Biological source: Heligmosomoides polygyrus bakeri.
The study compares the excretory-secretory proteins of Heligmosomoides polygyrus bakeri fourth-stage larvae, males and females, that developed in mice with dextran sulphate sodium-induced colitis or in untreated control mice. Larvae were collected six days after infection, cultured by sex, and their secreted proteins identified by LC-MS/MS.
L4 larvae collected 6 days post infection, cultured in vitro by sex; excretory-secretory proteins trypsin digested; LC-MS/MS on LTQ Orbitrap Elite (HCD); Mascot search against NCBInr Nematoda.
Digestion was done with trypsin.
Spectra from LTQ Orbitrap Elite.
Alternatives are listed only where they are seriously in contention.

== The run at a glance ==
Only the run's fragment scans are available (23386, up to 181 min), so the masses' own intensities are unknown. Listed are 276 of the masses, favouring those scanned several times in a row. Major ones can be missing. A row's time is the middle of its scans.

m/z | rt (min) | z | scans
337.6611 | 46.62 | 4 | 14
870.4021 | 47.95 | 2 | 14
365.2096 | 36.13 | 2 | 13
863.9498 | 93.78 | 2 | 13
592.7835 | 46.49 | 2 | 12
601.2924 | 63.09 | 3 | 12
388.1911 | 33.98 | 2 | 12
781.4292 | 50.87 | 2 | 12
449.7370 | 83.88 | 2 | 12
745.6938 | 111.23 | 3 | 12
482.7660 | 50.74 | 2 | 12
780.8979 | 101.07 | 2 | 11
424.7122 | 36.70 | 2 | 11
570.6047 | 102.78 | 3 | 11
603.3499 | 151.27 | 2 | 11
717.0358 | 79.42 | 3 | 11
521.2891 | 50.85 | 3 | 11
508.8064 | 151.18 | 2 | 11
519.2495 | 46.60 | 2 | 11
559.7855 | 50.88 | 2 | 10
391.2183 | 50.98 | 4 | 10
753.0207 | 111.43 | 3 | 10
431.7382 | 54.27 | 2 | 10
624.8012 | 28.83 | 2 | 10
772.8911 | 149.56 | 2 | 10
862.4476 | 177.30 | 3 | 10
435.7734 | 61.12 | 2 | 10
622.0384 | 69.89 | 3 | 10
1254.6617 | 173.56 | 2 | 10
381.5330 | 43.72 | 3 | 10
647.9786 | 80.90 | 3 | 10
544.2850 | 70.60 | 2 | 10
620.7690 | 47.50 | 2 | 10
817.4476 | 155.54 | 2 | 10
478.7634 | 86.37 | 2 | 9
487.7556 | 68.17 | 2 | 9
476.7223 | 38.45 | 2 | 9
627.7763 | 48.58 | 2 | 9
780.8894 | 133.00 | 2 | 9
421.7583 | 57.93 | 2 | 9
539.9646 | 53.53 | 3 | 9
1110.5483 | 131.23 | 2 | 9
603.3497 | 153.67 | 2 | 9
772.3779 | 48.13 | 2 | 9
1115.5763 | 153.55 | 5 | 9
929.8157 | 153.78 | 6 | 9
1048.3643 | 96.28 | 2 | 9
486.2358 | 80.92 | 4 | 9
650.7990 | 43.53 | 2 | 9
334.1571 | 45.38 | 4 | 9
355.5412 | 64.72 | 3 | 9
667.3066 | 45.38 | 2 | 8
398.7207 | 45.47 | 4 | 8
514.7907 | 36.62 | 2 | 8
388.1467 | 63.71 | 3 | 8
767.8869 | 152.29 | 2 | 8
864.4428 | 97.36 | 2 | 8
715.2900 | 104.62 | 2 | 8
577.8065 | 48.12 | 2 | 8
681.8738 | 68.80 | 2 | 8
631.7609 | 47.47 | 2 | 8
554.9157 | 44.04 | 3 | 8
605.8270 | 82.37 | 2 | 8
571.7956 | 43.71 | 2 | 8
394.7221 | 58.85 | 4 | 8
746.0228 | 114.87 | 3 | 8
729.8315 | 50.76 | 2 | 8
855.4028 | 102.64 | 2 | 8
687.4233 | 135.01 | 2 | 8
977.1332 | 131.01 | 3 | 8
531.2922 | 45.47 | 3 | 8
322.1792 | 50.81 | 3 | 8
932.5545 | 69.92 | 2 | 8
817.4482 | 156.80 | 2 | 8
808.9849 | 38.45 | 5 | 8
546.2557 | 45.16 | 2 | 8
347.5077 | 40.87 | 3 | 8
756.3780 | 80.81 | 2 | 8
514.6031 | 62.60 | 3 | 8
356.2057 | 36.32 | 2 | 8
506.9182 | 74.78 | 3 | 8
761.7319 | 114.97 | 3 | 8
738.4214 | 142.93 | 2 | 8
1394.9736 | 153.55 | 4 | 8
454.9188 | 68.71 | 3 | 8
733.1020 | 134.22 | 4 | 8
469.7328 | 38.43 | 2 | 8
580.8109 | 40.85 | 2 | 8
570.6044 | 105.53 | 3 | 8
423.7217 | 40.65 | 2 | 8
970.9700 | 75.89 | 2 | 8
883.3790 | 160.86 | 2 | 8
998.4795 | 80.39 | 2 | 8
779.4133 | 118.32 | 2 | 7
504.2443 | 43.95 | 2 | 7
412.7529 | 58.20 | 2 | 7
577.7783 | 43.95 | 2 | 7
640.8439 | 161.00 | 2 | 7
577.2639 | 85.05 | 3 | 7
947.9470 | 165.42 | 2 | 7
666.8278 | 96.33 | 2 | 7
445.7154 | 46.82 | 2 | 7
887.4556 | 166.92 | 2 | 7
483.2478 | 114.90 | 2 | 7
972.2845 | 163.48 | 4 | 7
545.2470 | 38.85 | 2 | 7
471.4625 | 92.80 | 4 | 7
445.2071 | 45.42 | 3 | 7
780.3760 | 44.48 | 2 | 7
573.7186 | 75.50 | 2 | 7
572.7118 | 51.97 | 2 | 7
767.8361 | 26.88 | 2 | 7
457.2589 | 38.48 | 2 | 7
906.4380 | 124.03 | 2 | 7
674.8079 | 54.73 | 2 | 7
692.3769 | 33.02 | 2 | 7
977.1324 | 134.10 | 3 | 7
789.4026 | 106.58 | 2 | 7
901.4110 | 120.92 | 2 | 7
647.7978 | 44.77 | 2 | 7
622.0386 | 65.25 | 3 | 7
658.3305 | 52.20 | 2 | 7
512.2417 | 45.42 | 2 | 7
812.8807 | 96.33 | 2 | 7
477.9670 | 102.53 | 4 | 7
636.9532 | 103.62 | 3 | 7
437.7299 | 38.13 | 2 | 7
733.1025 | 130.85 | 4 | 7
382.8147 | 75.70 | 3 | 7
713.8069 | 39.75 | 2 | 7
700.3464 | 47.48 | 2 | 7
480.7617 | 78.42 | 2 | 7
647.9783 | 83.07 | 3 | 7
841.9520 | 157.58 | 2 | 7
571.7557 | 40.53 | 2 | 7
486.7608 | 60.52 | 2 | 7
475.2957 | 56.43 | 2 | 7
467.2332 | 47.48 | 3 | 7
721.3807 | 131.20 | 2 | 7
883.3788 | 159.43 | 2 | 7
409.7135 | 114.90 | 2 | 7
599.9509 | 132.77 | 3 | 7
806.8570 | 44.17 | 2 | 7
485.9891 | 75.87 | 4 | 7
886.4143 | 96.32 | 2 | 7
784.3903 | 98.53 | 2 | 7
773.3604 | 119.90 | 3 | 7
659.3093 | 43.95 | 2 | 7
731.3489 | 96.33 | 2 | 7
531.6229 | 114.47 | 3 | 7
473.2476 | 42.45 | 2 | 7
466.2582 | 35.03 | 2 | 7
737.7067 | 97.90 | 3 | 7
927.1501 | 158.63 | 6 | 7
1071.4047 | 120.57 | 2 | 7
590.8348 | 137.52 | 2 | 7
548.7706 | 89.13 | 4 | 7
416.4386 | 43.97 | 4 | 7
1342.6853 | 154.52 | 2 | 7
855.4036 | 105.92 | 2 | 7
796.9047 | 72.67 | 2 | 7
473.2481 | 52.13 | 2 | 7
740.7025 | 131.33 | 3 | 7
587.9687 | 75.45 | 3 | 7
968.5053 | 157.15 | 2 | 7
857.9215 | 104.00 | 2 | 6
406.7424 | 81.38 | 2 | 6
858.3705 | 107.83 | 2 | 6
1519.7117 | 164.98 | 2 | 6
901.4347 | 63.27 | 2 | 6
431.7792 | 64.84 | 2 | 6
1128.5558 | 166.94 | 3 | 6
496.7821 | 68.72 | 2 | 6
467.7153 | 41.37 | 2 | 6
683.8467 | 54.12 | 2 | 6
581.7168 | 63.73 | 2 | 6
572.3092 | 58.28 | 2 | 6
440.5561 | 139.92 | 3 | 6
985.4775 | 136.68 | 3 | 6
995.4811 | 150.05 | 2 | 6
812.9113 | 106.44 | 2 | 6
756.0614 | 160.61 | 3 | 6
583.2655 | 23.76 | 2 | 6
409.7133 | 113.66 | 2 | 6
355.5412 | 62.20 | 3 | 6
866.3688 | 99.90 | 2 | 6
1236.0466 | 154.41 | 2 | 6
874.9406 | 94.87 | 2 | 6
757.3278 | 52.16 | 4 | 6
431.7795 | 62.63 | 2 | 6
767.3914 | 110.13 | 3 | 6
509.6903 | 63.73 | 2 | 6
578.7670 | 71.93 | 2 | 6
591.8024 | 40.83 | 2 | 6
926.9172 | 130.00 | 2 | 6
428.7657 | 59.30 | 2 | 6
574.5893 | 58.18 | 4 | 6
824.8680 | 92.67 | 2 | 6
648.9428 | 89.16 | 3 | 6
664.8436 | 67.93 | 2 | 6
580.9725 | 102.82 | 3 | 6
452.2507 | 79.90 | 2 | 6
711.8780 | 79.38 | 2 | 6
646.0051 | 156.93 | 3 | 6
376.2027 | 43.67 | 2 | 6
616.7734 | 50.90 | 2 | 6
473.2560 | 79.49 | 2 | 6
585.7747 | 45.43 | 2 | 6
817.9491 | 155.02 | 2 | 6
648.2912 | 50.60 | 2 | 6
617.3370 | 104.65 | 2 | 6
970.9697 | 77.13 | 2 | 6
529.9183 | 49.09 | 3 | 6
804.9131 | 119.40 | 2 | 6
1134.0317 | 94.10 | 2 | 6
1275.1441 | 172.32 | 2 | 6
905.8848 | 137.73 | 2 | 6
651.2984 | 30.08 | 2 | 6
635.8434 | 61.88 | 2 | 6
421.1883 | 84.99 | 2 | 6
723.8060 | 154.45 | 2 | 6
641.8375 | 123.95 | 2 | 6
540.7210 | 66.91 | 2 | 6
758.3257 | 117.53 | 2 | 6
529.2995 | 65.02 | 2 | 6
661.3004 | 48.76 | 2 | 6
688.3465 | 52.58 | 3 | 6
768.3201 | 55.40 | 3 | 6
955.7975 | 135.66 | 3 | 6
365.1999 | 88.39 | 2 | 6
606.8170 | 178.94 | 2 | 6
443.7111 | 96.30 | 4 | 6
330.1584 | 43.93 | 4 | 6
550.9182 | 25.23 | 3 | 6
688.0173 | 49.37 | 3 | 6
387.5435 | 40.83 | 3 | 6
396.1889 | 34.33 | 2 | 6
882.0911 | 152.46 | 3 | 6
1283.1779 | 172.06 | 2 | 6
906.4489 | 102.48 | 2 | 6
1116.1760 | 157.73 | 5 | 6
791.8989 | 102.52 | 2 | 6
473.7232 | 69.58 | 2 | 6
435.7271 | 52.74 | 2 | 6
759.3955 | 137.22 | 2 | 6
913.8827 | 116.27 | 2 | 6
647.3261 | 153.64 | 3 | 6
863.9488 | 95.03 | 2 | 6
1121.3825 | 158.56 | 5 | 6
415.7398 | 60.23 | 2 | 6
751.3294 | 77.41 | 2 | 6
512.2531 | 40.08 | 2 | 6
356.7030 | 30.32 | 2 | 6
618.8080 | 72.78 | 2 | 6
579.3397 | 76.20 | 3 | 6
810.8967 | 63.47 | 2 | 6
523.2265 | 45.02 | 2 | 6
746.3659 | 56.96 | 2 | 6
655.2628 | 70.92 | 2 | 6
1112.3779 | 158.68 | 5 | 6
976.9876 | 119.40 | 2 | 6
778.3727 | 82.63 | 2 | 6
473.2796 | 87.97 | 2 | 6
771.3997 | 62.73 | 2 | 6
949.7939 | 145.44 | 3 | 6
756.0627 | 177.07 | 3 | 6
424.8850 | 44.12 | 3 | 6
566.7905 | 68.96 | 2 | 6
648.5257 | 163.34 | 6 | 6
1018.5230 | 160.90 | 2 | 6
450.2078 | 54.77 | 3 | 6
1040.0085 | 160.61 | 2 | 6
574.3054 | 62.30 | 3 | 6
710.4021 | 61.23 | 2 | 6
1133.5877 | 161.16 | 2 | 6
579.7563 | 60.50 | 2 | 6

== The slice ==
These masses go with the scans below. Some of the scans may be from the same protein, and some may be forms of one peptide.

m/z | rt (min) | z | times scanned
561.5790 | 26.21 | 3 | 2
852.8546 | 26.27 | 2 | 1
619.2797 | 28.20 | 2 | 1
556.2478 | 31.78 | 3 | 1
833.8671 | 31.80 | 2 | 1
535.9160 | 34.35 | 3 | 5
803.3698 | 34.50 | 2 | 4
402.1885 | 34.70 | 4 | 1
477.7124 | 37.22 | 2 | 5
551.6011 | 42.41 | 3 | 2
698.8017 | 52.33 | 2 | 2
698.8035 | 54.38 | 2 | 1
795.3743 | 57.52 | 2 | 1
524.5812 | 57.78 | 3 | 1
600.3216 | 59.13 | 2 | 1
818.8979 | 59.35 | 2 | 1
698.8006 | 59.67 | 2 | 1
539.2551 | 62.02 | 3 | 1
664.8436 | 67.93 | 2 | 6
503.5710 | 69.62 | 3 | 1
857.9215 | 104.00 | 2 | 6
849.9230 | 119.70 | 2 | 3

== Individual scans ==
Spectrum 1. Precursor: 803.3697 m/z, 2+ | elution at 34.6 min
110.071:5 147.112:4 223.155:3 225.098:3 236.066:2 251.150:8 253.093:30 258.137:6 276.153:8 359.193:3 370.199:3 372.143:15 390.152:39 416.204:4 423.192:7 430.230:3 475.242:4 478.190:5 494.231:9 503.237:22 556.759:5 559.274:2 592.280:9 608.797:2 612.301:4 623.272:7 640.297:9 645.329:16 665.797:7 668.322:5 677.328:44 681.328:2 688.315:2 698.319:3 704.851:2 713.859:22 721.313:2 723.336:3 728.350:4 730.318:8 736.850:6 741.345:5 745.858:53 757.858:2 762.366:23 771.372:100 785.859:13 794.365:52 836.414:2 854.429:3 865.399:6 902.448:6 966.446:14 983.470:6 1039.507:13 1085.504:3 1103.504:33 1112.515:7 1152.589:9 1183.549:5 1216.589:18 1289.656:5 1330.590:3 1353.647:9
Peptide call: DHHLHTLEEAM[Oxidation]EK (prob. 0.99)
Source protein: F-BAR domain-containing protein (HPBE_LOCUS9834, A0A3P7ZEG5)
Labelled peaks: y1+ (147.11) | y2+ (276.15) | y3+ (423.19) | y4+ (494.23) | y5+ (623.27) | y7+ (865.40) | y8+ (966.45) | y9+ (1103.50) | y10+ (1216.59) | y10++ (608.80) | y11+ (1353.65) | y11++ (677.33) | y12++ (745.86) | b2+ (253.09) | b3+ (390.15) | b4+ (503.24) | b5+ (640.30) | b6+ (741.35) | b7+ (854.43) | b8+ (983.47) | b9+ (1112.52) | b9++ (556.76) | b10+ (1183.55) | b10++ (592.28) | b11+ (1330.59) | b11++ (665.80) | b12++ (730.32) | y3-CH4SO+ (359.19) | y4-CH4SO+ (430.23) | y5-CH4SO+ (559.27) | y6-CH4SO+ (688.32) | y8-CH4SO+ (902.45) | y9-CH4SO+ (1039.51) | y9-H2O+ (1085.50) | y10-CH4SO+ (1152.59) | y11-CH4SO+ (1289.66) | y11-CH4SO++ (645.33) | y11-H2O++ (668.32) | y12-CH4SO++ (713.86) | y12-H2O++ (736.85) | b3-H2O+ (372.14) | b6-H2O+ (723.34) | b7-H2O+ (836.41) | b12-H2O++ (721.31) | a2+ (225.10) | a4+ (475.24) | a5+ (612.30) | prec-CH4SO++ (771.37) | prec-H2O++ (794.37) | int(HL-CO) (223.16) | int(HL) (251.15) | imm H (110.07)

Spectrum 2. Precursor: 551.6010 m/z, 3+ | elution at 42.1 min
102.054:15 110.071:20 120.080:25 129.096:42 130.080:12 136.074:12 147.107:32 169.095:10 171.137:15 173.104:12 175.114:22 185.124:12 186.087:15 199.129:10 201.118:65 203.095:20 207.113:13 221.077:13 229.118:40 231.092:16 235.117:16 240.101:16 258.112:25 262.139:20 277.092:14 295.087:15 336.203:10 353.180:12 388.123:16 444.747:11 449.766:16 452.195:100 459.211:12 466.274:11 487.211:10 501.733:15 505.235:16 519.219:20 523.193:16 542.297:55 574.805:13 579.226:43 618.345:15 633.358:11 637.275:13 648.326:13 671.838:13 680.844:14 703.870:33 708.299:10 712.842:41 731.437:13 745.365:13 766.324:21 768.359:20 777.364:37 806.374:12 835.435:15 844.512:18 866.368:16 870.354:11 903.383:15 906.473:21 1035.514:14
Peptide call: VEEM[Oxidation]IEAMADDKKK (prob. 0.99)
Source protein: F-BAR domain-containing protein (HPBE_LOCUS9834, A0A3P7ZEG5)
Labelled peaks: y5+ (633.36) | y7+ (835.44) | y8+ (906.47) | y9+ (1035.51) | y10++ (574.81) | y11++ (648.33) | y12++ (712.84) | y13++ (777.36) | b2+ (229.12) | y12-CH4SO++ (680.84) | y13-CH4SO++ (745.37) | y13-H2O++ (768.36) | imm E (102.05)

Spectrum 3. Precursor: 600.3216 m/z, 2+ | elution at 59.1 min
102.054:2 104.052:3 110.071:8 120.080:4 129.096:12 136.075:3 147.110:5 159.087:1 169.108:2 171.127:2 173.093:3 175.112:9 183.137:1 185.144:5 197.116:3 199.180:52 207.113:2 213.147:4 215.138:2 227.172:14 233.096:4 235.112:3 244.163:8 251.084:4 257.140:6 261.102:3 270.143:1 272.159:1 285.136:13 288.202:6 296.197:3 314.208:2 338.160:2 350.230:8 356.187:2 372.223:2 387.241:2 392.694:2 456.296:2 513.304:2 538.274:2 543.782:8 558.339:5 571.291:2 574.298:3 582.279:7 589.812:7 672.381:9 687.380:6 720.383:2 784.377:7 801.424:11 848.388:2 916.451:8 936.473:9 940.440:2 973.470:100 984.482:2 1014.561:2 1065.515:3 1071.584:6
Peptide call: LIGDENGNVIR (prob. 0.99)
Source protein: F-BAR domain-containing protein (HPBE_LOCUS9834, A0A3P7ZEG5)
Labelled peaks: y2+ (288.20) | y5+ (558.34) | y6+ (672.38) | y7+ (801.42) | y8+ (916.45) | y9+ (973.47) | y10++ (543.78) | a2+ (199.18) | imm E (102.05)

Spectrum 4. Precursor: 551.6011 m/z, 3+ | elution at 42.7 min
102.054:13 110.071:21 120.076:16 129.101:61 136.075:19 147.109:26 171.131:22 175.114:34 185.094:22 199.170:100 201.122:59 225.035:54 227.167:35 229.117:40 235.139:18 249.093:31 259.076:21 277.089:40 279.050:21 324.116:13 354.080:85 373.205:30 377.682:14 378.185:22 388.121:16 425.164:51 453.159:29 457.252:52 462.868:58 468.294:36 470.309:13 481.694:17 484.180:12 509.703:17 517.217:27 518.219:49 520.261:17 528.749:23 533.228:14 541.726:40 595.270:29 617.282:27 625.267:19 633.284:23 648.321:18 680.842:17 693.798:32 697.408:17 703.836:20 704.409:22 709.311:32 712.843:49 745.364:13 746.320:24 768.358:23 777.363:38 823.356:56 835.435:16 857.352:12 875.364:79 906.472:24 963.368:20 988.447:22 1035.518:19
The same precursor as scan 2. Recurring here: scan 2's b2+, y7+, y8+, y9+, y11++, y12++ and y13++.
Peptide call: VEEM[Oxidation]IEAMADDKKK (prob. 0.90)
Source protein: F-BAR domain-containing protein (HPBE_LOCUS9834, A0A3P7ZEG5)
Labelled peaks: y7+ (835.44) | y8+ (906.47) | y9+ (1035.52) | y11++ (648.32) | y12++ (712.84) | y13++ (777.36) | b2+ (229.12) | y12-CH4SO++ (680.84) | y12-H2O++ (703.84) | y13-CH4SO++ (745.36) | y13-H2O++ (768.36) | a2+ (201.12) | imm E (102.05)

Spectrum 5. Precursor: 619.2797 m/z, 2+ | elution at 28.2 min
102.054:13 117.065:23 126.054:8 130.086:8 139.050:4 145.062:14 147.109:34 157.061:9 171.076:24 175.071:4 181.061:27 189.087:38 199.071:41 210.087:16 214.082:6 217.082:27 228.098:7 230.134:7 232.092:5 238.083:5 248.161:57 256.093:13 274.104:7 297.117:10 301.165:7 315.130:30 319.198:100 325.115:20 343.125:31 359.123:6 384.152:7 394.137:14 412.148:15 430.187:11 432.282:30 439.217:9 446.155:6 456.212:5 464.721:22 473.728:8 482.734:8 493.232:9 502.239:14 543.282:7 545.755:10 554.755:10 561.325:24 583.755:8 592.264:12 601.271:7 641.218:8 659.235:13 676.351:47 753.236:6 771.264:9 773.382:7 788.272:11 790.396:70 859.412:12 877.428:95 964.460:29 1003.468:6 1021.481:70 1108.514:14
Peptide call: ESGSSNDEIATK (prob. 0.99)
Source protein: F-BAR domain-containing protein (HPBE_LOCUS9834, A0A3P7ZEG5)
Labelled peaks: y2+ (248.16) | y3+ (319.20) | y4+ (432.28) | y5+ (561.33) | y6+ (676.35) | y7+ (790.40) | y8+ (877.43) | y8++ (439.22) | y9+ (964.46) | y9++ (482.73) | y10+ (1021.48) | y11+ (1108.51) | y11++ (554.76) | b2+ (217.08) | b3+ (274.10) | y1-NH3+ (130.09) | y8-H2O+ (859.41) | y9-H2O++ (473.73) | y10-H2O+ (1003.47) | y10-H2O++ (502.24) | y11-H2O++ (545.76) | b2-H2O+ (199.07) | b3-H2O+ (256.09) | b4-H2O+ (343.13) | b8-H2O+ (788.27) | a1+ (102.05) | a2+ (189.09) | int(SG-CO) (117.07) | int(SG) (145.06) | int(SS-H2O) (157.06) | int(SS) (175.07) | int(SGS-H2O) (214.08) | int(SGS) (232.09) | int(NDE) (359.12) | int(SNDE) (446.16)

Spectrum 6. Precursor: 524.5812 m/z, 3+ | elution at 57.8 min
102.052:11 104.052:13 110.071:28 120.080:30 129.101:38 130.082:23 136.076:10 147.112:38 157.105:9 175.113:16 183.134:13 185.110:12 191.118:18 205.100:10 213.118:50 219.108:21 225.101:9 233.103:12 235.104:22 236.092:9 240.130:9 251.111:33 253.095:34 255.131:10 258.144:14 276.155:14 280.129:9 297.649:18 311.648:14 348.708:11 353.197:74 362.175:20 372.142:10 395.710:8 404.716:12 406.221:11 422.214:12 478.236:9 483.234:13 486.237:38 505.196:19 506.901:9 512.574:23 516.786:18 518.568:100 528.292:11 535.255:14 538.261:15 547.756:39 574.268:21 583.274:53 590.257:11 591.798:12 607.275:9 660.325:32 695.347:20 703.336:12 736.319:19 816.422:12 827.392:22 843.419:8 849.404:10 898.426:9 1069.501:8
Relative to scan 1, this peptide measures about 34.00 Da lighter. The peaks in common include scan 1's b2+, y1+ and y2+. Shifted by that mass, divided by the ion's charge: that scan's y9+ to 1069.50, y10++ to 591.80, y11++ to 660.33.
Peptide call: DHHLHT[Dehydrated]LEEAMEK (prob. 0.80) or something else (prob. 0.20)
Source protein: F-BAR domain-containing protein (HPBE_LOCUS9834, A0A3P7ZEG5), if the peptide is right
Labelled peaks: y1+ (147.11) | y2+ (276.16) | y4+ (478.24) | y5+ (607.28) | y6+ (736.32) | y7+ (849.40) | y9+ (1069.50) | y9++ (535.26) | y10++ (591.80) | y11++ (660.33) | y12+++ (486.24) | b2+ (253.10) | b6++ (362.18) | b8++ (483.23) | b9++ (547.76) | b10++ (583.27) | y2-H2O+ (258.14) | y5-NH3+ (590.26) | b3-H2O+ (372.14) | b5-H2O++ (311.65) | b10-H2O++ (574.27) | a2+ (225.10) | imm M (104.05) | imm H (110.07)

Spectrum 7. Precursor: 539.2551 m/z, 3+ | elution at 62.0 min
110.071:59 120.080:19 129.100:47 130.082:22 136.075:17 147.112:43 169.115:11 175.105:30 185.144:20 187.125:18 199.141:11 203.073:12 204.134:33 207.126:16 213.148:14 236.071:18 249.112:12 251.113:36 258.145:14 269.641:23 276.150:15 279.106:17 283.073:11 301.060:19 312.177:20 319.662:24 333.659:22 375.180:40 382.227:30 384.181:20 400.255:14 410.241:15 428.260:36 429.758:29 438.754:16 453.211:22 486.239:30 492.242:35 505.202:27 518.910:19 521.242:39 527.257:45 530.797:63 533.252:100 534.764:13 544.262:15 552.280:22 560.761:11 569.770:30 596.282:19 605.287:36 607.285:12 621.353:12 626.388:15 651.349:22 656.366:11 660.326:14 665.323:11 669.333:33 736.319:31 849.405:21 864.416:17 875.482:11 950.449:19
Peptide call: [Delta:H(2)C(2)]-DHHLHTLEEAMEK (prob. 0.35) or something else (prob. 0.65)
Source protein: F-BAR domain-containing protein (HPBE_LOCUS9834, A0A3P7ZEG5), if the peptide is right
Labelled peaks: y1+ (147.11) | y2+ (276.15) | y5+ (607.29) | y6+ (736.32) | y7+ (849.41) | y8+ (950.45) | y9++ (544.26) | y11++ (669.33) | y12+++ (492.24) | b2+ (279.11) | b5++ (333.66) | b6++ (384.18) | b9++ (569.77) | b10++ (605.29) | y2-H2O+ (258.15) | y11-H2O++ (660.33) | b6-H2O++ (375.18) | b9-H2O++ (560.76) | b10-H2O++ (596.28) | a2+ (251.11) | prec-H2O+++ (533.25) | imm H (110.07)

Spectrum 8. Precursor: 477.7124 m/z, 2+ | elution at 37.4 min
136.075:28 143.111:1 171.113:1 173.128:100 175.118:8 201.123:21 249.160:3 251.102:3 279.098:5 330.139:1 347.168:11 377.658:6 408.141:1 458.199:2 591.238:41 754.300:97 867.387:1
Peptide call: SLYDEGDR (prob. 0.99)
Source protein: F-BAR domain-containing protein (HPBE_LOCUS9834, A0A3P7ZEG5)
Labelled peaks: y1+ (175.12) | y3+ (347.17) | y5+ (591.24) | y6+ (754.30) | y6++ (377.66) | y7+ (867.39) | b2+ (201.12) | y3-NH3+ (330.14) | y4-H2O+ (458.20) | a2+ (173.13) | int(YD-CO) (251.10) | int(YD) (279.10) | int(YDE) (408.14) | imm Y (136.08)

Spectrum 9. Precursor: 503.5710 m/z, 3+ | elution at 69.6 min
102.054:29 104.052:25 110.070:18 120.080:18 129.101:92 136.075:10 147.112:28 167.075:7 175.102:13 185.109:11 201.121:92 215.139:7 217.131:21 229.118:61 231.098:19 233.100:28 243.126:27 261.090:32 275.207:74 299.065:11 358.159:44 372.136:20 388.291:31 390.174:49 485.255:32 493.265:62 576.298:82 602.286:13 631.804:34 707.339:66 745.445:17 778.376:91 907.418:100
Peptide call: VEEMIEAMADDKK (prob. 0.99)
Source protein: F-BAR domain-containing protein (HPBE_LOCUS9834, A0A3P7ZEG5)
Labelled peaks: y1+ (147.11) | y2+ (275.21) | y5+ (576.30) | y6+ (707.34) | y7+ (778.38) | y8+ (907.42) | b2+ (229.12) | b3+ (358.16) | b5+ (602.29) | y1-H2O+ (129.10) | a2+ (201.12) | int(EM) (261.09) | imm E (102.05) | imm M (104.05)

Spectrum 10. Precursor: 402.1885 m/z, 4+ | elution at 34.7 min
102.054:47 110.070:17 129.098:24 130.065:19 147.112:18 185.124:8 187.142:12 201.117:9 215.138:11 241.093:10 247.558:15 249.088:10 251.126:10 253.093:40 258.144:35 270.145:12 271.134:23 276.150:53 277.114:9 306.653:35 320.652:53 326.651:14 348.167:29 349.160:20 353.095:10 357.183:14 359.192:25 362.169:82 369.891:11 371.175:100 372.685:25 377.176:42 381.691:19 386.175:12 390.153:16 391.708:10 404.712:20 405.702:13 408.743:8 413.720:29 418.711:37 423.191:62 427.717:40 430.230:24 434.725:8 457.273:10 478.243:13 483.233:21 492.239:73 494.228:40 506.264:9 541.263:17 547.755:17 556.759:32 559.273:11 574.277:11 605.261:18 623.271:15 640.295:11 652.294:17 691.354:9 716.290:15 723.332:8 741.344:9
Same neutral mass as scan 1, at another charge and at about the same time. Recurring here: that scan's b3+, b5+, b6+, b9++, y1+, y3+, y4+ and y5+.
Peptide call: DHHLHTLEEAM[Oxidation]EK (prob. 0.99)
Source protein: F-BAR domain-containing protein (HPBE_LOCUS9834, A0A3P7ZEG5)
Labelled peaks: y1+ (147.11) | y3+ (423.19) | y4+ (494.23) | y5+ (623.27) | b2+ (253.09) | b3+ (390.15) | b5+ (640.30) | b5++ (320.65) | b6+ (741.34) | b6++ (371.18) | b7++ (427.72) | b8++ (492.24) | b9++ (556.76) | y2-H2O+ (258.14) | y3-CH4SO+ (359.19) | y4-CH4SO+ (430.23) | y5-CH4SO+ (559.27) | y5-H2O+ (605.26) | b6-H2O+ (723.33) | b6-H2O++ (362.17) | b7-H2O++ (418.71) | b8-H2O++ (483.23) | b9-H2O++ (547.76) | int(TL-CO) (187.14) | int(TL) (215.14) | imm E (102.05) | imm H (110.07)

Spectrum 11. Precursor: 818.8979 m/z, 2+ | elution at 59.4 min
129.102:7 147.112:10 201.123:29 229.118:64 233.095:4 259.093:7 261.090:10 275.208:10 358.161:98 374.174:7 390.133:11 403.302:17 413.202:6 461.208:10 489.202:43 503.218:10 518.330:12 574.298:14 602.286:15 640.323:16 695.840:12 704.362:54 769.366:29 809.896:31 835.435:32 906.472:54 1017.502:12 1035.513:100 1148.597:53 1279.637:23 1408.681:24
Compared with scan 2, this peptide measures about 16.00 Da lighter. Recurring here: that scan's b2+, y7+, y8+ and y9+. Shifted by that mass, divided by the ion's charge: scan 2's y11++ to 640.32, y13++ to 769.37.
Peptide call: VEEMIEAMADDKKK (prob. 0.99)
Source protein: F-BAR domain-containing protein (HPBE_LOCUS9834, A0A3P7ZEG5)
Labelled peaks: y1+ (147.11) | y2+ (275.21) | y3+ (403.30) | y4+ (518.33) | y7+ (835.44) | y8+ (906.47) | y9+ (1035.51) | y10+ (1148.60) | y11+ (1279.64) | y11++ (640.32) | y12+ (1408.68) | y13++ (769.37) | b2+ (229.12) | b3+ (358.16) | b4+ (489.20) | b5+ (602.29) | y1-H2O+ (129.10) | y9-H2O+ (1017.50) | y12-H2O++ (695.84) | a2+ (201.12) | a4+ (461.21) | prec-H2O++ (809.90) | int(EM-CO) (233.10) | int(EE) (259.09) | int(EM) (261.09) | int(EMI) (374.17) | int(EEM) (390.13) | int(EEMI) (503.22)

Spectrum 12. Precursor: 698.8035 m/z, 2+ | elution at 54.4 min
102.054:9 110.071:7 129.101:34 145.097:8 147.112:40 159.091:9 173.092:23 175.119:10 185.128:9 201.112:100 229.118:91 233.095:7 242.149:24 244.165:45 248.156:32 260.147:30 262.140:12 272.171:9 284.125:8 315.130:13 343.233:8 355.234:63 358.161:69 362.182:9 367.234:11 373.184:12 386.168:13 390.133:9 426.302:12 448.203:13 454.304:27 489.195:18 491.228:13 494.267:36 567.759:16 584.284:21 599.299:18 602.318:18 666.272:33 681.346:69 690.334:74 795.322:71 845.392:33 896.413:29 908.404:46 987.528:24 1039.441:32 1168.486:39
Compared with scan 9, this peptide measures about 112.10 Da lighter. Shared peaks include scan 9's b2+, b3+ and y1+. Shifted by that mass: that scan's y7+ to 666.27 (y6+ here), y8+ to 795.32 (y7+ here).
Peptide call: VEEMIEAM[Oxidation]ADDK (prob. 0.99)
Source protein: F-BAR domain-containing protein (HPBE_LOCUS9834, A0A3P7ZEG5)
Labelled peaks: y1+ (147.11) | y2+ (262.14) | y4+ (448.20) | y6+ (666.27) | y7+ (795.32) | y8+ (908.40) | y9+ (1039.44) | y10+ (1168.49) | b2+ (229.12) | b3+ (358.16) | b4+ (489.20) | y1-H2O+ (129.10) | int(EEM) (390.13) | imm E (102.05)

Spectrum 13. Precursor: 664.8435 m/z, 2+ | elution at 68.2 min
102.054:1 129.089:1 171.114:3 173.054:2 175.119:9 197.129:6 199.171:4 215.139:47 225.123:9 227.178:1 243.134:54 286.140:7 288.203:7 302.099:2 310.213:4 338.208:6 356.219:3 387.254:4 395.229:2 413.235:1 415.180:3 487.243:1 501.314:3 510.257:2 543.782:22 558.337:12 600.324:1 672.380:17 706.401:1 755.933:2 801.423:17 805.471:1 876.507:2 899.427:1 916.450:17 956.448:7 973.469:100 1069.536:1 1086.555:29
Compared with scan 3, the neutral mass is about 129.04 Da heavier. Recurring here: scan 3's y2+, y5+, y6+, y7+, y8+, y9+ and y10++.
Peptide call: ELIGDENGNVIR (prob. 0.99)
Source protein: F-BAR domain-containing protein (HPBE_LOCUS9834, A0A3P7ZEG5)
Labelled peaks: y1+ (175.12) | y2+ (288.20) | y4+ (501.31) | y5+ (558.34) | y6+ (672.38) | y7+ (801.42) | y8+ (916.45) | y9+ (973.47) | y9++ (487.24) | y10+ (1086.56) | y10++ (543.78) | y11++ (600.32) | b2+ (243.13) | b3+ (356.22) | y8-NH3+ (899.43) | y9-NH3+ (956.45) | y10-NH3+ (1069.54) | b2-H2O+ (225.12) | b3-H2O+ (338.21) | b4-H2O+ (395.23) | b5-H2O+ (510.26) | a1+ (102.05) | a2+ (215.14) | int(IG) (171.11) | int(GD) (173.05) | int(IGD) (286.14) | int(GDE) (302.10) | int(IGDE) (415.18)

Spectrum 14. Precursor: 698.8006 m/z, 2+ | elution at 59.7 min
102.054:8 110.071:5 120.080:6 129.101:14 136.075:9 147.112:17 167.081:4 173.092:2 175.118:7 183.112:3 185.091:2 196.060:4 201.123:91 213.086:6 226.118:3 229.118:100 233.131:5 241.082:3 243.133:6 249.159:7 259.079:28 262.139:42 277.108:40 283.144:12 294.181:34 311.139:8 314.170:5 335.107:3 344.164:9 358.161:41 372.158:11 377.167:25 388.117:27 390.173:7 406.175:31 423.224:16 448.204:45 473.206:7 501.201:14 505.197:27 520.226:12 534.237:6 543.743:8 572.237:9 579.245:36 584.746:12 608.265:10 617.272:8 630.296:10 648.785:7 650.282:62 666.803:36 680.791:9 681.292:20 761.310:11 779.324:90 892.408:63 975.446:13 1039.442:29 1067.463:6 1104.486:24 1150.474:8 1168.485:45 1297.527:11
The same precursor as scan 12, but 5 min later. A modification may sit on another residue here, which would move the fragments between the two sites. Shared peaks include that scan's b2+, b3+, y1+, y2+, y4+, y9+ and y10+.
Peptide call: VEEM[Oxidation]IEAMADDK (prob. 0.99)
Source protein: F-BAR domain-containing protein (HPBE_LOCUS9834, A0A3P7ZEG5)
Labelled peaks: y1+ (147.11) | y2+ (262.14) | y3+ (377.17) | y4+ (448.20) | y5+ (579.25) | y6+ (650.28) | y7+ (779.32) | y8+ (892.41) | y9+ (1039.44) | y9++ (520.23) | y10+ (1168.49) | y10++ (584.75) | y11+ (1297.53) | b2+ (229.12) | b3+ (358.16) | b4+ (505.20) | y1-H2O+ (129.10) | y7-H2O+ (761.31) | y9-CH4SO+ (975.45) | y10-CH4SO+ (1104.49) | y10-H2O+ (1150.47) | a2+ (201.12) | prec-CH4SO++ (666.80) | int(IE) (243.13) | int(IEA) (314.17) | imm E (102.05)

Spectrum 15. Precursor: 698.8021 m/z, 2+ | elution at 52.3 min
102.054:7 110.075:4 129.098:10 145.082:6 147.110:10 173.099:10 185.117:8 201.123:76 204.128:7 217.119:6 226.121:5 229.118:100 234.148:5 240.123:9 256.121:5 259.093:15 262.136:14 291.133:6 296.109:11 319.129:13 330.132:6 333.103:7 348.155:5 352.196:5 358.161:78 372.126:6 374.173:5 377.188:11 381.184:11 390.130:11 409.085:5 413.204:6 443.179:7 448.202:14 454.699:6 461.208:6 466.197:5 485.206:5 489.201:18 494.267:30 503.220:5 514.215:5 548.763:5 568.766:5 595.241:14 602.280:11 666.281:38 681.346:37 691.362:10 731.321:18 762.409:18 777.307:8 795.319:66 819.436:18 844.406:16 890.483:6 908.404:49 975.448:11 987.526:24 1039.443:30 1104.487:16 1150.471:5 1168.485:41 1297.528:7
Same precursor as scan 12, but 2 min earlier. Shared peaks include scan 12's y1+, y2+, y4+, y6+, y7+, y8+, y9+ and y10+.
Peptide call: VEEMIEAM[Oxidation]ADDK (prob. 0.99)
Source protein: F-BAR domain-containing protein (HPBE_LOCUS9834, A0A3P7ZEG5)
Labelled peaks: y1+ (147.11) | y2+ (262.14) | y4+ (448.20) | y5+ (595.24) | y6+ (666.28) | y7+ (795.32) | y8+ (908.40) | y8++ (454.70) | y9+ (1039.44) | y10+ (1168.49) | y11+ (1297.53) | b2+ (229.12) | b3+ (358.16) | b4+ (489.20) | b5+ (602.28) | b6+ (731.32) | y7-H2O+ (777.31) | y8-CH4SO+ (844.41) | y9-CH4SO+ (975.45) | y10-CH4SO+ (1104.49) | y10-H2O+ (1150.47) | a2+ (201.12) | a4+ (461.21) | int(EE) (259.09) | int(EMI) (374.17) | int(EEM) (390.13) | int(EEMI) (503.22) | imm E (102.05)

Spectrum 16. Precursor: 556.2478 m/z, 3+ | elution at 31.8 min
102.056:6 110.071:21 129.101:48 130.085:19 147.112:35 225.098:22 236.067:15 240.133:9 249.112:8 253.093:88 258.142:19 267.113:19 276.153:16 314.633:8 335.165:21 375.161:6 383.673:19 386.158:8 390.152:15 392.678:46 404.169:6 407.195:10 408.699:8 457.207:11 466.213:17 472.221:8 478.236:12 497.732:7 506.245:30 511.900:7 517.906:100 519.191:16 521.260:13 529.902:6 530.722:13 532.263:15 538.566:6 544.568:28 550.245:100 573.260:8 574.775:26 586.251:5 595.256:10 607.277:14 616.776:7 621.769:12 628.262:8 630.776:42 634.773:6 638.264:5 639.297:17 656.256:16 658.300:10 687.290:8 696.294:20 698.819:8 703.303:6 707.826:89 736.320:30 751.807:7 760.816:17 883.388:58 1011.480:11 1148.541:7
Peptide call: DHHEHKFEEAMEK (prob. 0.99)
Source protein: F-BAR domain-containing protein (HPBE_LOCUS9834, A0A3P7ZEG5)
Labelled peaks: y1+ (147.11) | y2+ (276.15) | y3+ (407.20) | y4+ (478.24) | y5+ (607.28) | y6+ (736.32) | y7+ (883.39) | y8+ (1011.48) | y8++ (506.25) | y9+ (1148.54) | y9++ (574.78) | y10++ (639.30) | y11++ (707.83) | y11+++ (472.22) | y12+++ (517.91) | b2+ (253.09) | b3+ (390.15) | b4+ (519.19) | b5+ (656.26) | b6++ (392.68) | b7++ (466.21) | b9++ (595.26) | b10++ (630.78) | b11++ (696.29) | b12++ (760.82) | y1-H2O+ (129.10) | y1-NH3+ (130.09) | y2-H2O+ (258.14) | y8-NH3++ (497.73) | y11-H2O++ (698.82) | b6-H2O++ (383.67) | b7-H2O++ (457.21) | b9-H2O++ (586.25) | b10-H2O++ (621.77) | b11-H2O++ (687.29) | b12-H2O++ (751.81) | a2+ (225.10) | a5+ (628.26) | prec-H2O+++ (550.25) | int(HHE-H2O) (386.16) | int(HHE) (404.17) | int(HEHK) (532.26) | imm E (102.06) | imm H (110.07)

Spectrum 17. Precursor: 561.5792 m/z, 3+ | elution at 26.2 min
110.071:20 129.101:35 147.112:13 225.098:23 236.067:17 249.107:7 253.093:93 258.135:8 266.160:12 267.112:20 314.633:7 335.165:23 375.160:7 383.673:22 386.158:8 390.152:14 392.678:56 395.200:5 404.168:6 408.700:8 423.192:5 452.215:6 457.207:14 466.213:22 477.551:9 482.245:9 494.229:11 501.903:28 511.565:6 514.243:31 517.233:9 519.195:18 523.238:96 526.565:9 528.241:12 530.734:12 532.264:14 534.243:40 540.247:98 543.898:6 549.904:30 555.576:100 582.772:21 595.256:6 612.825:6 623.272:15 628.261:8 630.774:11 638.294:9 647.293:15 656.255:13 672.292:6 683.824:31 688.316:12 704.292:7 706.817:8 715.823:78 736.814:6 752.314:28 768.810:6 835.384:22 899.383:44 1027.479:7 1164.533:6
Against scan 16, the neutral mass is about 15.99 Da heavier. The peaks in common include that scan's b3+, b4+, b5+, b6++, b7++, b9++, b10++ and y1+. Shifted by that mass, divided by the ion's charge: scan 16's b11++ to 704.29, b12++ to 768.81, y3+ to 423.19, y4+ to 494.23, y5+ to 623.27.
Peptide call: DHHEHKFEEAM[Oxidation]EK (prob. 0.99)
Source protein: F-BAR domain-containing protein (HPBE_LOCUS9834, A0A3P7ZEG5)
Labelled peaks: y1+ (147.11) | y3+ (423.19) | y4+ (494.23) | y5+ (623.27) | y6+ (752.31) | y7+ (899.38) | y8+ (1027.48) | y8++ (514.24) | y9+ (1164.53) | y9++ (582.77) | y10++ (647.29) | y11++ (715.82) | y11+++ (477.55) | y12+++ (523.24) | b2+ (253.09) | b3+ (390.15) | b4+ (519.20) | b5+ (656.26) | b6++ (392.68) | b7++ (466.21) | b8++ (530.73) | b9++ (595.26) | b10++ (630.77) | b11++ (704.29) | b12++ (768.81) | y1-H2O+ (129.10) | y6-CH4SO+ (688.32) | y7-CH4SO+ (835.38) | y8-CH4SO++ (482.25) | y10-H2O++ (638.29) | y11-CH4SO++ (683.82) | y11-H2O++ (706.82) | b6-H2O++ (383.67) | b7-H2O++ (457.21) | a2+ (225.10) | a5+ (628.26) | prec-CH4SO+++ (540.25) | prec-H2O+++ (555.58) | int(HK) (266.16) | int(HHE-H2O) (386.16) | int(HHE) (404.17) | int(HEHK) (532.26) | imm H (110.07)

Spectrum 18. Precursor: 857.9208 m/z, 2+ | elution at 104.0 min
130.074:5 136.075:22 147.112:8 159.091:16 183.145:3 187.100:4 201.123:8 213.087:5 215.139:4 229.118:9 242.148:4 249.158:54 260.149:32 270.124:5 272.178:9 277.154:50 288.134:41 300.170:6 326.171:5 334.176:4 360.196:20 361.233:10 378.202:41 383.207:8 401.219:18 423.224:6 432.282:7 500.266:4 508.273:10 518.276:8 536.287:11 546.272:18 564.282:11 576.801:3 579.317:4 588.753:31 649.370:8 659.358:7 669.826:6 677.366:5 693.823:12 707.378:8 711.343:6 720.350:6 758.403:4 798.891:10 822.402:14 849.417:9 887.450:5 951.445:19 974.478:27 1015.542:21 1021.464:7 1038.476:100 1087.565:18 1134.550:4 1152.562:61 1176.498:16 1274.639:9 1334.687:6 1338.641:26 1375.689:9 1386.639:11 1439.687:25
Peptide call: YLTWLSEDQM[Oxidation]ATIK (prob. 0.99)
Source protein: F-BAR domain-containing protein (HPBE_LOCUS9834, A0A3P7ZEG5)
Labelled peaks: y1+ (147.11) | y4+ (432.28) | y5+ (579.32) | y6+ (707.38) | y7+ (822.40) | y8+ (951.45) | y9+ (1038.48) | b2+ (277.15) | b3+ (378.20) | b4+ (564.28) | b5+ (677.37) | y7-CH4SO+ (758.40) | y8-CH4SO+ (887.45) | y9-CH4SO+ (974.48) | y10-CH4SO+ (1087.57) | b3-H2O+ (360.20) | b4-H2O+ (546.27) | b5-H2O+ (659.36) | a2+ (249.16) | a4+ (536.29) | a5+ (649.37) | int(LS) (201.12) | int(LT) (215.14) | int(TW-H2O) (270.12) | int(WL-CO) (272.18) | int(TW) (288.13) | int(WL) (300.17) | int(LTW-H2O) (383.21) | int(LTW) (401.22) | imm Y (136.08) | imm W (159.09)

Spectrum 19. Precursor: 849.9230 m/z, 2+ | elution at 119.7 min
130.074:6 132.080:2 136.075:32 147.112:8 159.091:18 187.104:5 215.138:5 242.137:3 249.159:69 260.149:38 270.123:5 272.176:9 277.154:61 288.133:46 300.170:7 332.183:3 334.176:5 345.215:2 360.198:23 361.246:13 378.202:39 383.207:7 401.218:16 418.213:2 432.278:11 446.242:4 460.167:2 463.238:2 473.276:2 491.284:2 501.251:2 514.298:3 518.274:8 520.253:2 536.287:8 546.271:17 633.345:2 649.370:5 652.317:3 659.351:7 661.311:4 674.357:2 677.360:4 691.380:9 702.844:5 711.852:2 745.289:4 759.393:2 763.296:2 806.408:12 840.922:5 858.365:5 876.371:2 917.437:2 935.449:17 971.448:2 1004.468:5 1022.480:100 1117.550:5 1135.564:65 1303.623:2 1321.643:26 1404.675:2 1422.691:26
Relative to scan 18, this peptide measures about 16.00 Da lighter. Shared peaks include scan 18's b2+, b3+, b5+, y1+ and y4+. Moved by the same mass: scan 18's y6+ to 691.38, y7+ to 806.41, y8+ to 935.45, y9+ to 1022.48.
Peptide call: YLTWLSEDQMATIK (prob. 0.99)
Source protein: F-BAR domain-containing protein (HPBE_LOCUS9834, A0A3P7ZEG5)
Labelled peaks: y1+ (147.11) | y3+ (361.25) | y4+ (432.28) | y6+ (691.38) | y7+ (806.41) | y8+ (935.45) | y9+ (1022.48) | y10+ (1135.56) | y11+ (1321.64) | y12+ (1422.69) | y12++ (711.85) | b2+ (277.15) | b3+ (378.20) | b5+ (677.36) | y6-NH3+ (674.36) | y8-H2O+ (917.44) | y9-H2O+ (1004.47) | y10-H2O+ (1117.55) | y11-H2O+ (1303.62) | y11-H2O++ (652.32) | y12-H2O+ (1404.68) | y12-H2O++ (702.84) | b4-H2O+ (546.27) | b5-H2O+ (659.35) | a2+ (249.16) | a5+ (649.37) | prec-H2O++ (840.92) | int(LT) (215.14) | int(TW-H2O) (270.12) | int(WL-CO) (272.18) | int(TW) (288.13) | int(WL) (300.17) | int(LTW-H2O) (383.21) | int(LTW) (401.22) | int(SEDQ) (460.17) | int(LTWL) (514.30) | imm Y (136.08) | imm W (159.09)

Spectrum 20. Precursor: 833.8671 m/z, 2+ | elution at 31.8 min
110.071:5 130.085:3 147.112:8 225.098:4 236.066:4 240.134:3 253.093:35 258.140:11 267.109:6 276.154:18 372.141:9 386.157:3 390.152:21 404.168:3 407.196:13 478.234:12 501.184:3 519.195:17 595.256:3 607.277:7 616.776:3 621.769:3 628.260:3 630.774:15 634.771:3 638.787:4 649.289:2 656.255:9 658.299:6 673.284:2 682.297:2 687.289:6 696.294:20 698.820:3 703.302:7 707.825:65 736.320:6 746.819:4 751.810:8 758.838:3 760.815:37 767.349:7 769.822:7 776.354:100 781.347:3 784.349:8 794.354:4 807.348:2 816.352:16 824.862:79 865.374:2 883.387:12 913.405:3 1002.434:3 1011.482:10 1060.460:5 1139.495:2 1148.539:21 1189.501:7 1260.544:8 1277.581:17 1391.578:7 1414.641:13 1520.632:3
The same neutral mass as scan 16, at another charge and at about the same time. Shared peaks include scan 16's y3+, y4+, y5+, y6+, y7+, y8+, y9+ and y11++.
Peptide call: DHHEHKFEEAMEK (prob. 0.99)
Source protein: F-BAR domain-containing protein (HPBE_LOCUS9834, A0A3P7ZEG5)
Labelled peaks: y1+ (147.11) | y2+ (276.15) | y3+ (407.20) | y4+ (478.23) | y5+ (607.28) | y6+ (736.32) | y7+ (883.39) | y8+ (1011.48) | y9+ (1148.54) | y10+ (1277.58) | y11+ (1414.64) | y11++ (707.83) | y12++ (776.35) | b2+ (253.09) | b3+ (390.15) | b4+ (519.20) | b5+ (656.26) | b6+ (784.35) | b8+ (1060.46) | b9+ (1189.50) | b9++ (595.26) | b10+ (1260.54) | b10++ (630.77) | b11+ (1391.58) | b11++ (696.29) | b12+ (1520.63) | b12++ (760.82) | y1-NH3+ (130.09) | y7-H2O+ (865.37) | y11-H2O++ (698.82) | y12-H2O++ (767.35) | b3-H2O+ (372.14) | b4-H2O+ (501.18) | b7-H2O+ (913.41) | b10-H2O++ (621.77) | b11-H2O++ (687.29) | b12-H2O++ (751.81) | a2+ (225.10) | a5+ (628.26) | prec-H2O++ (824.86) | int(HE) (267.11) | int(HHE-H2O) (386.16) | int(HHE) (404.17) | imm H (110.07)

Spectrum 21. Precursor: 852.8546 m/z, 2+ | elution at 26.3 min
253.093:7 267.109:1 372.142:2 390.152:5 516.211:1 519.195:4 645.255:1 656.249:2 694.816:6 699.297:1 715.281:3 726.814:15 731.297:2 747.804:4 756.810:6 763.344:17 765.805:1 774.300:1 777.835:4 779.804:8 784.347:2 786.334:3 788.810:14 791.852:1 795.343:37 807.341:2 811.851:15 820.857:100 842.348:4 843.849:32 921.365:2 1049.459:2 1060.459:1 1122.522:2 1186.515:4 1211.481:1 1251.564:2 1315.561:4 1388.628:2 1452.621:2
Against scan 17, the neutral mass is about 21.98 Da heavier. Shared peaks include that scan's b2+, b3+, b4+ and b5+. Moved by the same mass, divided by the ion's charge: that scan's b11++ to 715.28, b12++ to 779.80, y5+ to 645.26, y6+ to 774.30, y7+ to 921.37.
Peptide call: DHHEHKFEEAM[Oxidation]EK and a sodium ion in place of a proton (+21.982 Da), position not fixed by the fragments (prob. 0.90)
Source protein: F-BAR domain-containing protein (HPBE_LOCUS9834, A0A3P7ZEG5)
Labelled peaks: y5+ (645.26) | y6+ (774.30) | y7+ (921.37) | y8+ (1049.46) | y9+ (1186.52) | y10+ (1315.56) | y11+ (1452.62) | y11++ (726.81) | y12++ (795.34) | b2+ (253.09) | b3+ (390.15) | b4+ (519.20) | b5+ (656.25) | b6+ (784.35) | b8+ (1060.46) | b9+ (1211.48) | b11++ (715.28) | b12++ (779.80) | y9-CH4SO+ (1122.52) | y10-CH4SO+ (1251.56) | y11-CH4SO+ (1388.63) | y11-CH4SO++ (694.82) | y12-CH4SO++ (763.34) | y12-H2O++ (786.33) | b3-H2O+ (372.14) | prec-CH4SO++ (820.86) | prec-H2O++ (843.85) | int(HE) (267.11)

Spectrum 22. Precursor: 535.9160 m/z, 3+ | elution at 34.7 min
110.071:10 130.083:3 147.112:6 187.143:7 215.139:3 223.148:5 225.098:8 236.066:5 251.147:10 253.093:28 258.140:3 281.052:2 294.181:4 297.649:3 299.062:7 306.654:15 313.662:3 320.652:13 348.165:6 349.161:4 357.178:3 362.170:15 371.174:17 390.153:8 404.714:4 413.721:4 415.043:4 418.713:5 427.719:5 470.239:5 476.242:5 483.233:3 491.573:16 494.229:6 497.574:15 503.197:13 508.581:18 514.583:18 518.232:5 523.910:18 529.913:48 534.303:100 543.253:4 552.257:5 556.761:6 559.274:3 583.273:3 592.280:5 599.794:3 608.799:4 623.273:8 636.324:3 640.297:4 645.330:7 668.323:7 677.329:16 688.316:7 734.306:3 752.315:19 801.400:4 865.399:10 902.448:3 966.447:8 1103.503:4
The same neutral mass as scan 10, in a different charge state and at about the same time. Shared peaks include scan 10's b5+, b5++, b6++, b7++, b9++, y1+, y4+ and y5+.
Peptide call: DHHLHTLEEAM[Oxidation]EK (prob. 0.99)
Source protein: F-BAR domain-containing protein (HPBE_LOCUS9834, A0A3P7ZEG5)
Labelled peaks: y1+ (147.11) | y4+ (494.23) | y5+ (623.27) | y6+ (752.32) | y7+ (865.40) | y8+ (966.45) | y9+ (1103.50) | y9++ (552.26) | y10++ (608.80) | y11++ (677.33) | y12+++ (497.57) | b2+ (253.09) | b3+ (390.15) | b5+ (640.30) | b5++ (320.65) | b6++ (371.17) | b7++ (427.72) | b9++ (556.76) | b10++ (592.28) | y5-CH4SO+ (559.27) | y6-CH4SO+ (688.32) | y6-H2O+ (734.31) | y7-CH4SO+ (801.40) | y8-CH4SO+ (902.45) | y9-H2O++ (543.25) | y10-H2O++ (599.79) | y11-CH4SO++ (645.33) | y11-H2O++ (668.32) | b6-H2O++ (362.17) | b7-H2O++ (418.71) | b8-H2O++ (483.23) | b10-H2O++ (583.27) | a2+ (225.10) | prec-CH4SO+++ (514.58) | prec-H2O+++ (529.91) | int(TL-CO) (187.14) | int(TL) (215.14) | imm H (110.07)

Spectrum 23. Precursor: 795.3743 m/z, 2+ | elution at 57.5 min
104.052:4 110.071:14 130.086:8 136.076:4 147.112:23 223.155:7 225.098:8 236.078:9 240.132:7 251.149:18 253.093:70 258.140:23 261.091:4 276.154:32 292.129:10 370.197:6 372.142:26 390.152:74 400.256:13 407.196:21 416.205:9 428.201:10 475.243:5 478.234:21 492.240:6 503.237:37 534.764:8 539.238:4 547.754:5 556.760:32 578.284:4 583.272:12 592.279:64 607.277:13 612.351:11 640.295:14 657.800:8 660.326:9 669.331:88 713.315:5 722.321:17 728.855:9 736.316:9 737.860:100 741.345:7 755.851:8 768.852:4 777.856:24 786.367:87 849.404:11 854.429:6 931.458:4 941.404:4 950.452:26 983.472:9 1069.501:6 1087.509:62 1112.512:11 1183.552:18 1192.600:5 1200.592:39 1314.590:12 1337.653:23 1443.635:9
Compared with scan 1, the neutral mass is about 15.99 Da lighter. The peaks in common include scan 1's b7+, b8+, b9+, b9++, b10+, b10++, y1+ and y2+. Moved by the same mass, divided by the ion's charge: that scan's b11+ to 1314.59, b11++ to 657.80, b12++ to 722.32, y3+ to 407.20, y4+ to 478.23.
Peptide call: DHHLHTLEEAMEK (prob. 0.99)
Source protein: F-BAR domain-containing protein (HPBE_LOCUS9834, A0A3P7ZEG5)
Labelled peaks: y1+ (147.11) | y2+ (276.15) | y3+ (407.20) | y4+ (478.23) | y5+ (607.28) | y6+ (736.32) | y7+ (849.40) | y8+ (950.45) | y9+ (1087.51) | y10+ (1200.59) | y11+ (1337.65) | y11++ (669.33) | y12++ (737.86) | b2+ (253.09) | b3+ (390.15) | b4+ (503.24) | b5+ (640.30) | b6+ (741.35) | b7+ (854.43) | b8+ (983.47) | b8++ (492.24) | b9+ (1112.51) | b9++ (556.76) | b10+ (1183.55) | b10++ (592.28) | b11+ (1314.59) | b11++ (657.80) | b12+ (1443.64) | b12++ (722.32) | y1-NH3+ (130.09) | y7-H2O++ (416.21) | y9-H2O+ (1069.50) | y11-H2O++ (660.33) | y12-H2O++ (728.86) | b3-H2O+ (372.14) | b9-H2O++ (547.75) | b10-H2O++ (583.27) | b12-H2O++ (713.32) | a2+ (225.10) | a4+ (475.24) | prec-H2O++ (786.37) | int(HL-CO) (223.16) | int(HL) (251.15) | int(ME) (261.09) | imm M (104.05) | imm H (110.07)

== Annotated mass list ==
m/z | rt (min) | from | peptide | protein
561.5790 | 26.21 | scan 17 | DHHEHKFEEAM[Oxidation]EK | F-BAR domain-containing protein (A0A3P7ZEG5)
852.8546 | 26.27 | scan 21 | DHHEHKFEEAM[Oxidation]EK + a sodium ion in place of a proton (+21.982 Da) (site open) | F-BAR domain-containing protein (A0A3P7ZEG5)
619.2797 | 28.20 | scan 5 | ESGSSNDEIATK | F-BAR domain-containing protein (A0A3P7ZEG5)
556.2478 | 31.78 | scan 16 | DHHEHKFEEAMEK | F-BAR domain-containing protein (A0A3P7ZEG5)
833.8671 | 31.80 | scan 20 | DHHEHKFEEAMEK | F-BAR domain-containing protein (A0A3P7ZEG5)
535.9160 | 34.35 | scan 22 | DHHLHTLEEAM[Oxidation]EK | F-BAR domain-containing protein (A0A3P7ZEG5)
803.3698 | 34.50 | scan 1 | DHHLHTLEEAM[Oxidation]EK | F-BAR domain-containing protein (A0A3P7ZEG5)
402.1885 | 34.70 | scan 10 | DHHLHTLEEAM[Oxidation]EK | F-BAR domain-containing protein (A0A3P7ZEG5)
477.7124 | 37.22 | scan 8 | SLYDEGDR | F-BAR domain-containing protein (A0A3P7ZEG5)
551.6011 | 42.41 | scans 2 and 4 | VEEM[Oxidation]IEAMADDKKK | F-BAR domain-containing protein (A0A3P7ZEG5)
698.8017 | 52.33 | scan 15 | VEEMIEAM[Oxidation]ADDK | F-BAR domain-containing protein (A0A3P7ZEG5)
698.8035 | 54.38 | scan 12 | VEEMIEAM[Oxidation]ADDK | F-BAR domain-containing protein (A0A3P7ZEG5)
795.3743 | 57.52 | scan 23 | DHHLHTLEEAMEK | F-BAR domain-containing protein (A0A3P7ZEG5)
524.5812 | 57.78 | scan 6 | DHHLHT[Dehydrated]LEEAMEK (uncertain) | F-BAR domain-containing protein (A0A3P7ZEG5), if the peptide is right
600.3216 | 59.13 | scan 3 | LIGDENGNVIR | F-BAR domain-containing protein (A0A3P7ZEG5)
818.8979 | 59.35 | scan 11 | VEEMIEAMADDKKK | F-BAR domain-containing protein (A0A3P7ZEG5)
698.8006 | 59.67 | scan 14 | VEEM[Oxidation]IEAMADDK | F-BAR domain-containing protein (A0A3P7ZEG5)
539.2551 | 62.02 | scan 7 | [Delta:H(2)C(2)]-DHHLHTLEEAMEK (only a guess) | F-BAR domain-containing protein (A0A3P7ZEG5), if the peptide is right
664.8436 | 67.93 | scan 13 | ELIGDENGNVIR | F-BAR domain-containing protein (A0A3P7ZEG5)
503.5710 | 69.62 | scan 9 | VEEMIEAMADDKK | F-BAR domain-containing protein (A0A3P7ZEG5)
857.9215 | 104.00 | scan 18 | YLTWLSEDQM[Oxidation]ATIK | F-BAR domain-containing protein (A0A3P7ZEG5)
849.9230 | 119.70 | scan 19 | YLTWLSEDQMATIK | F-BAR domain-containing protein (A0A3P7ZEG5)

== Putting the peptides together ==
- Scans 1, 2, 3, 4, 5, 8, 9, 10, 11, 12, 13, 14, 15, 16, 17, 18, 19, 20, 21, 22 and 23: 10 peptides of F-BAR domain-containing protein (HPBE_LOCUS9834, A0A3P7ZEG5). These scans cover residues 677-711, 747-758, 762-787 and 810-822 of its 1629 residues. Scans 6 and 7 may belong here too.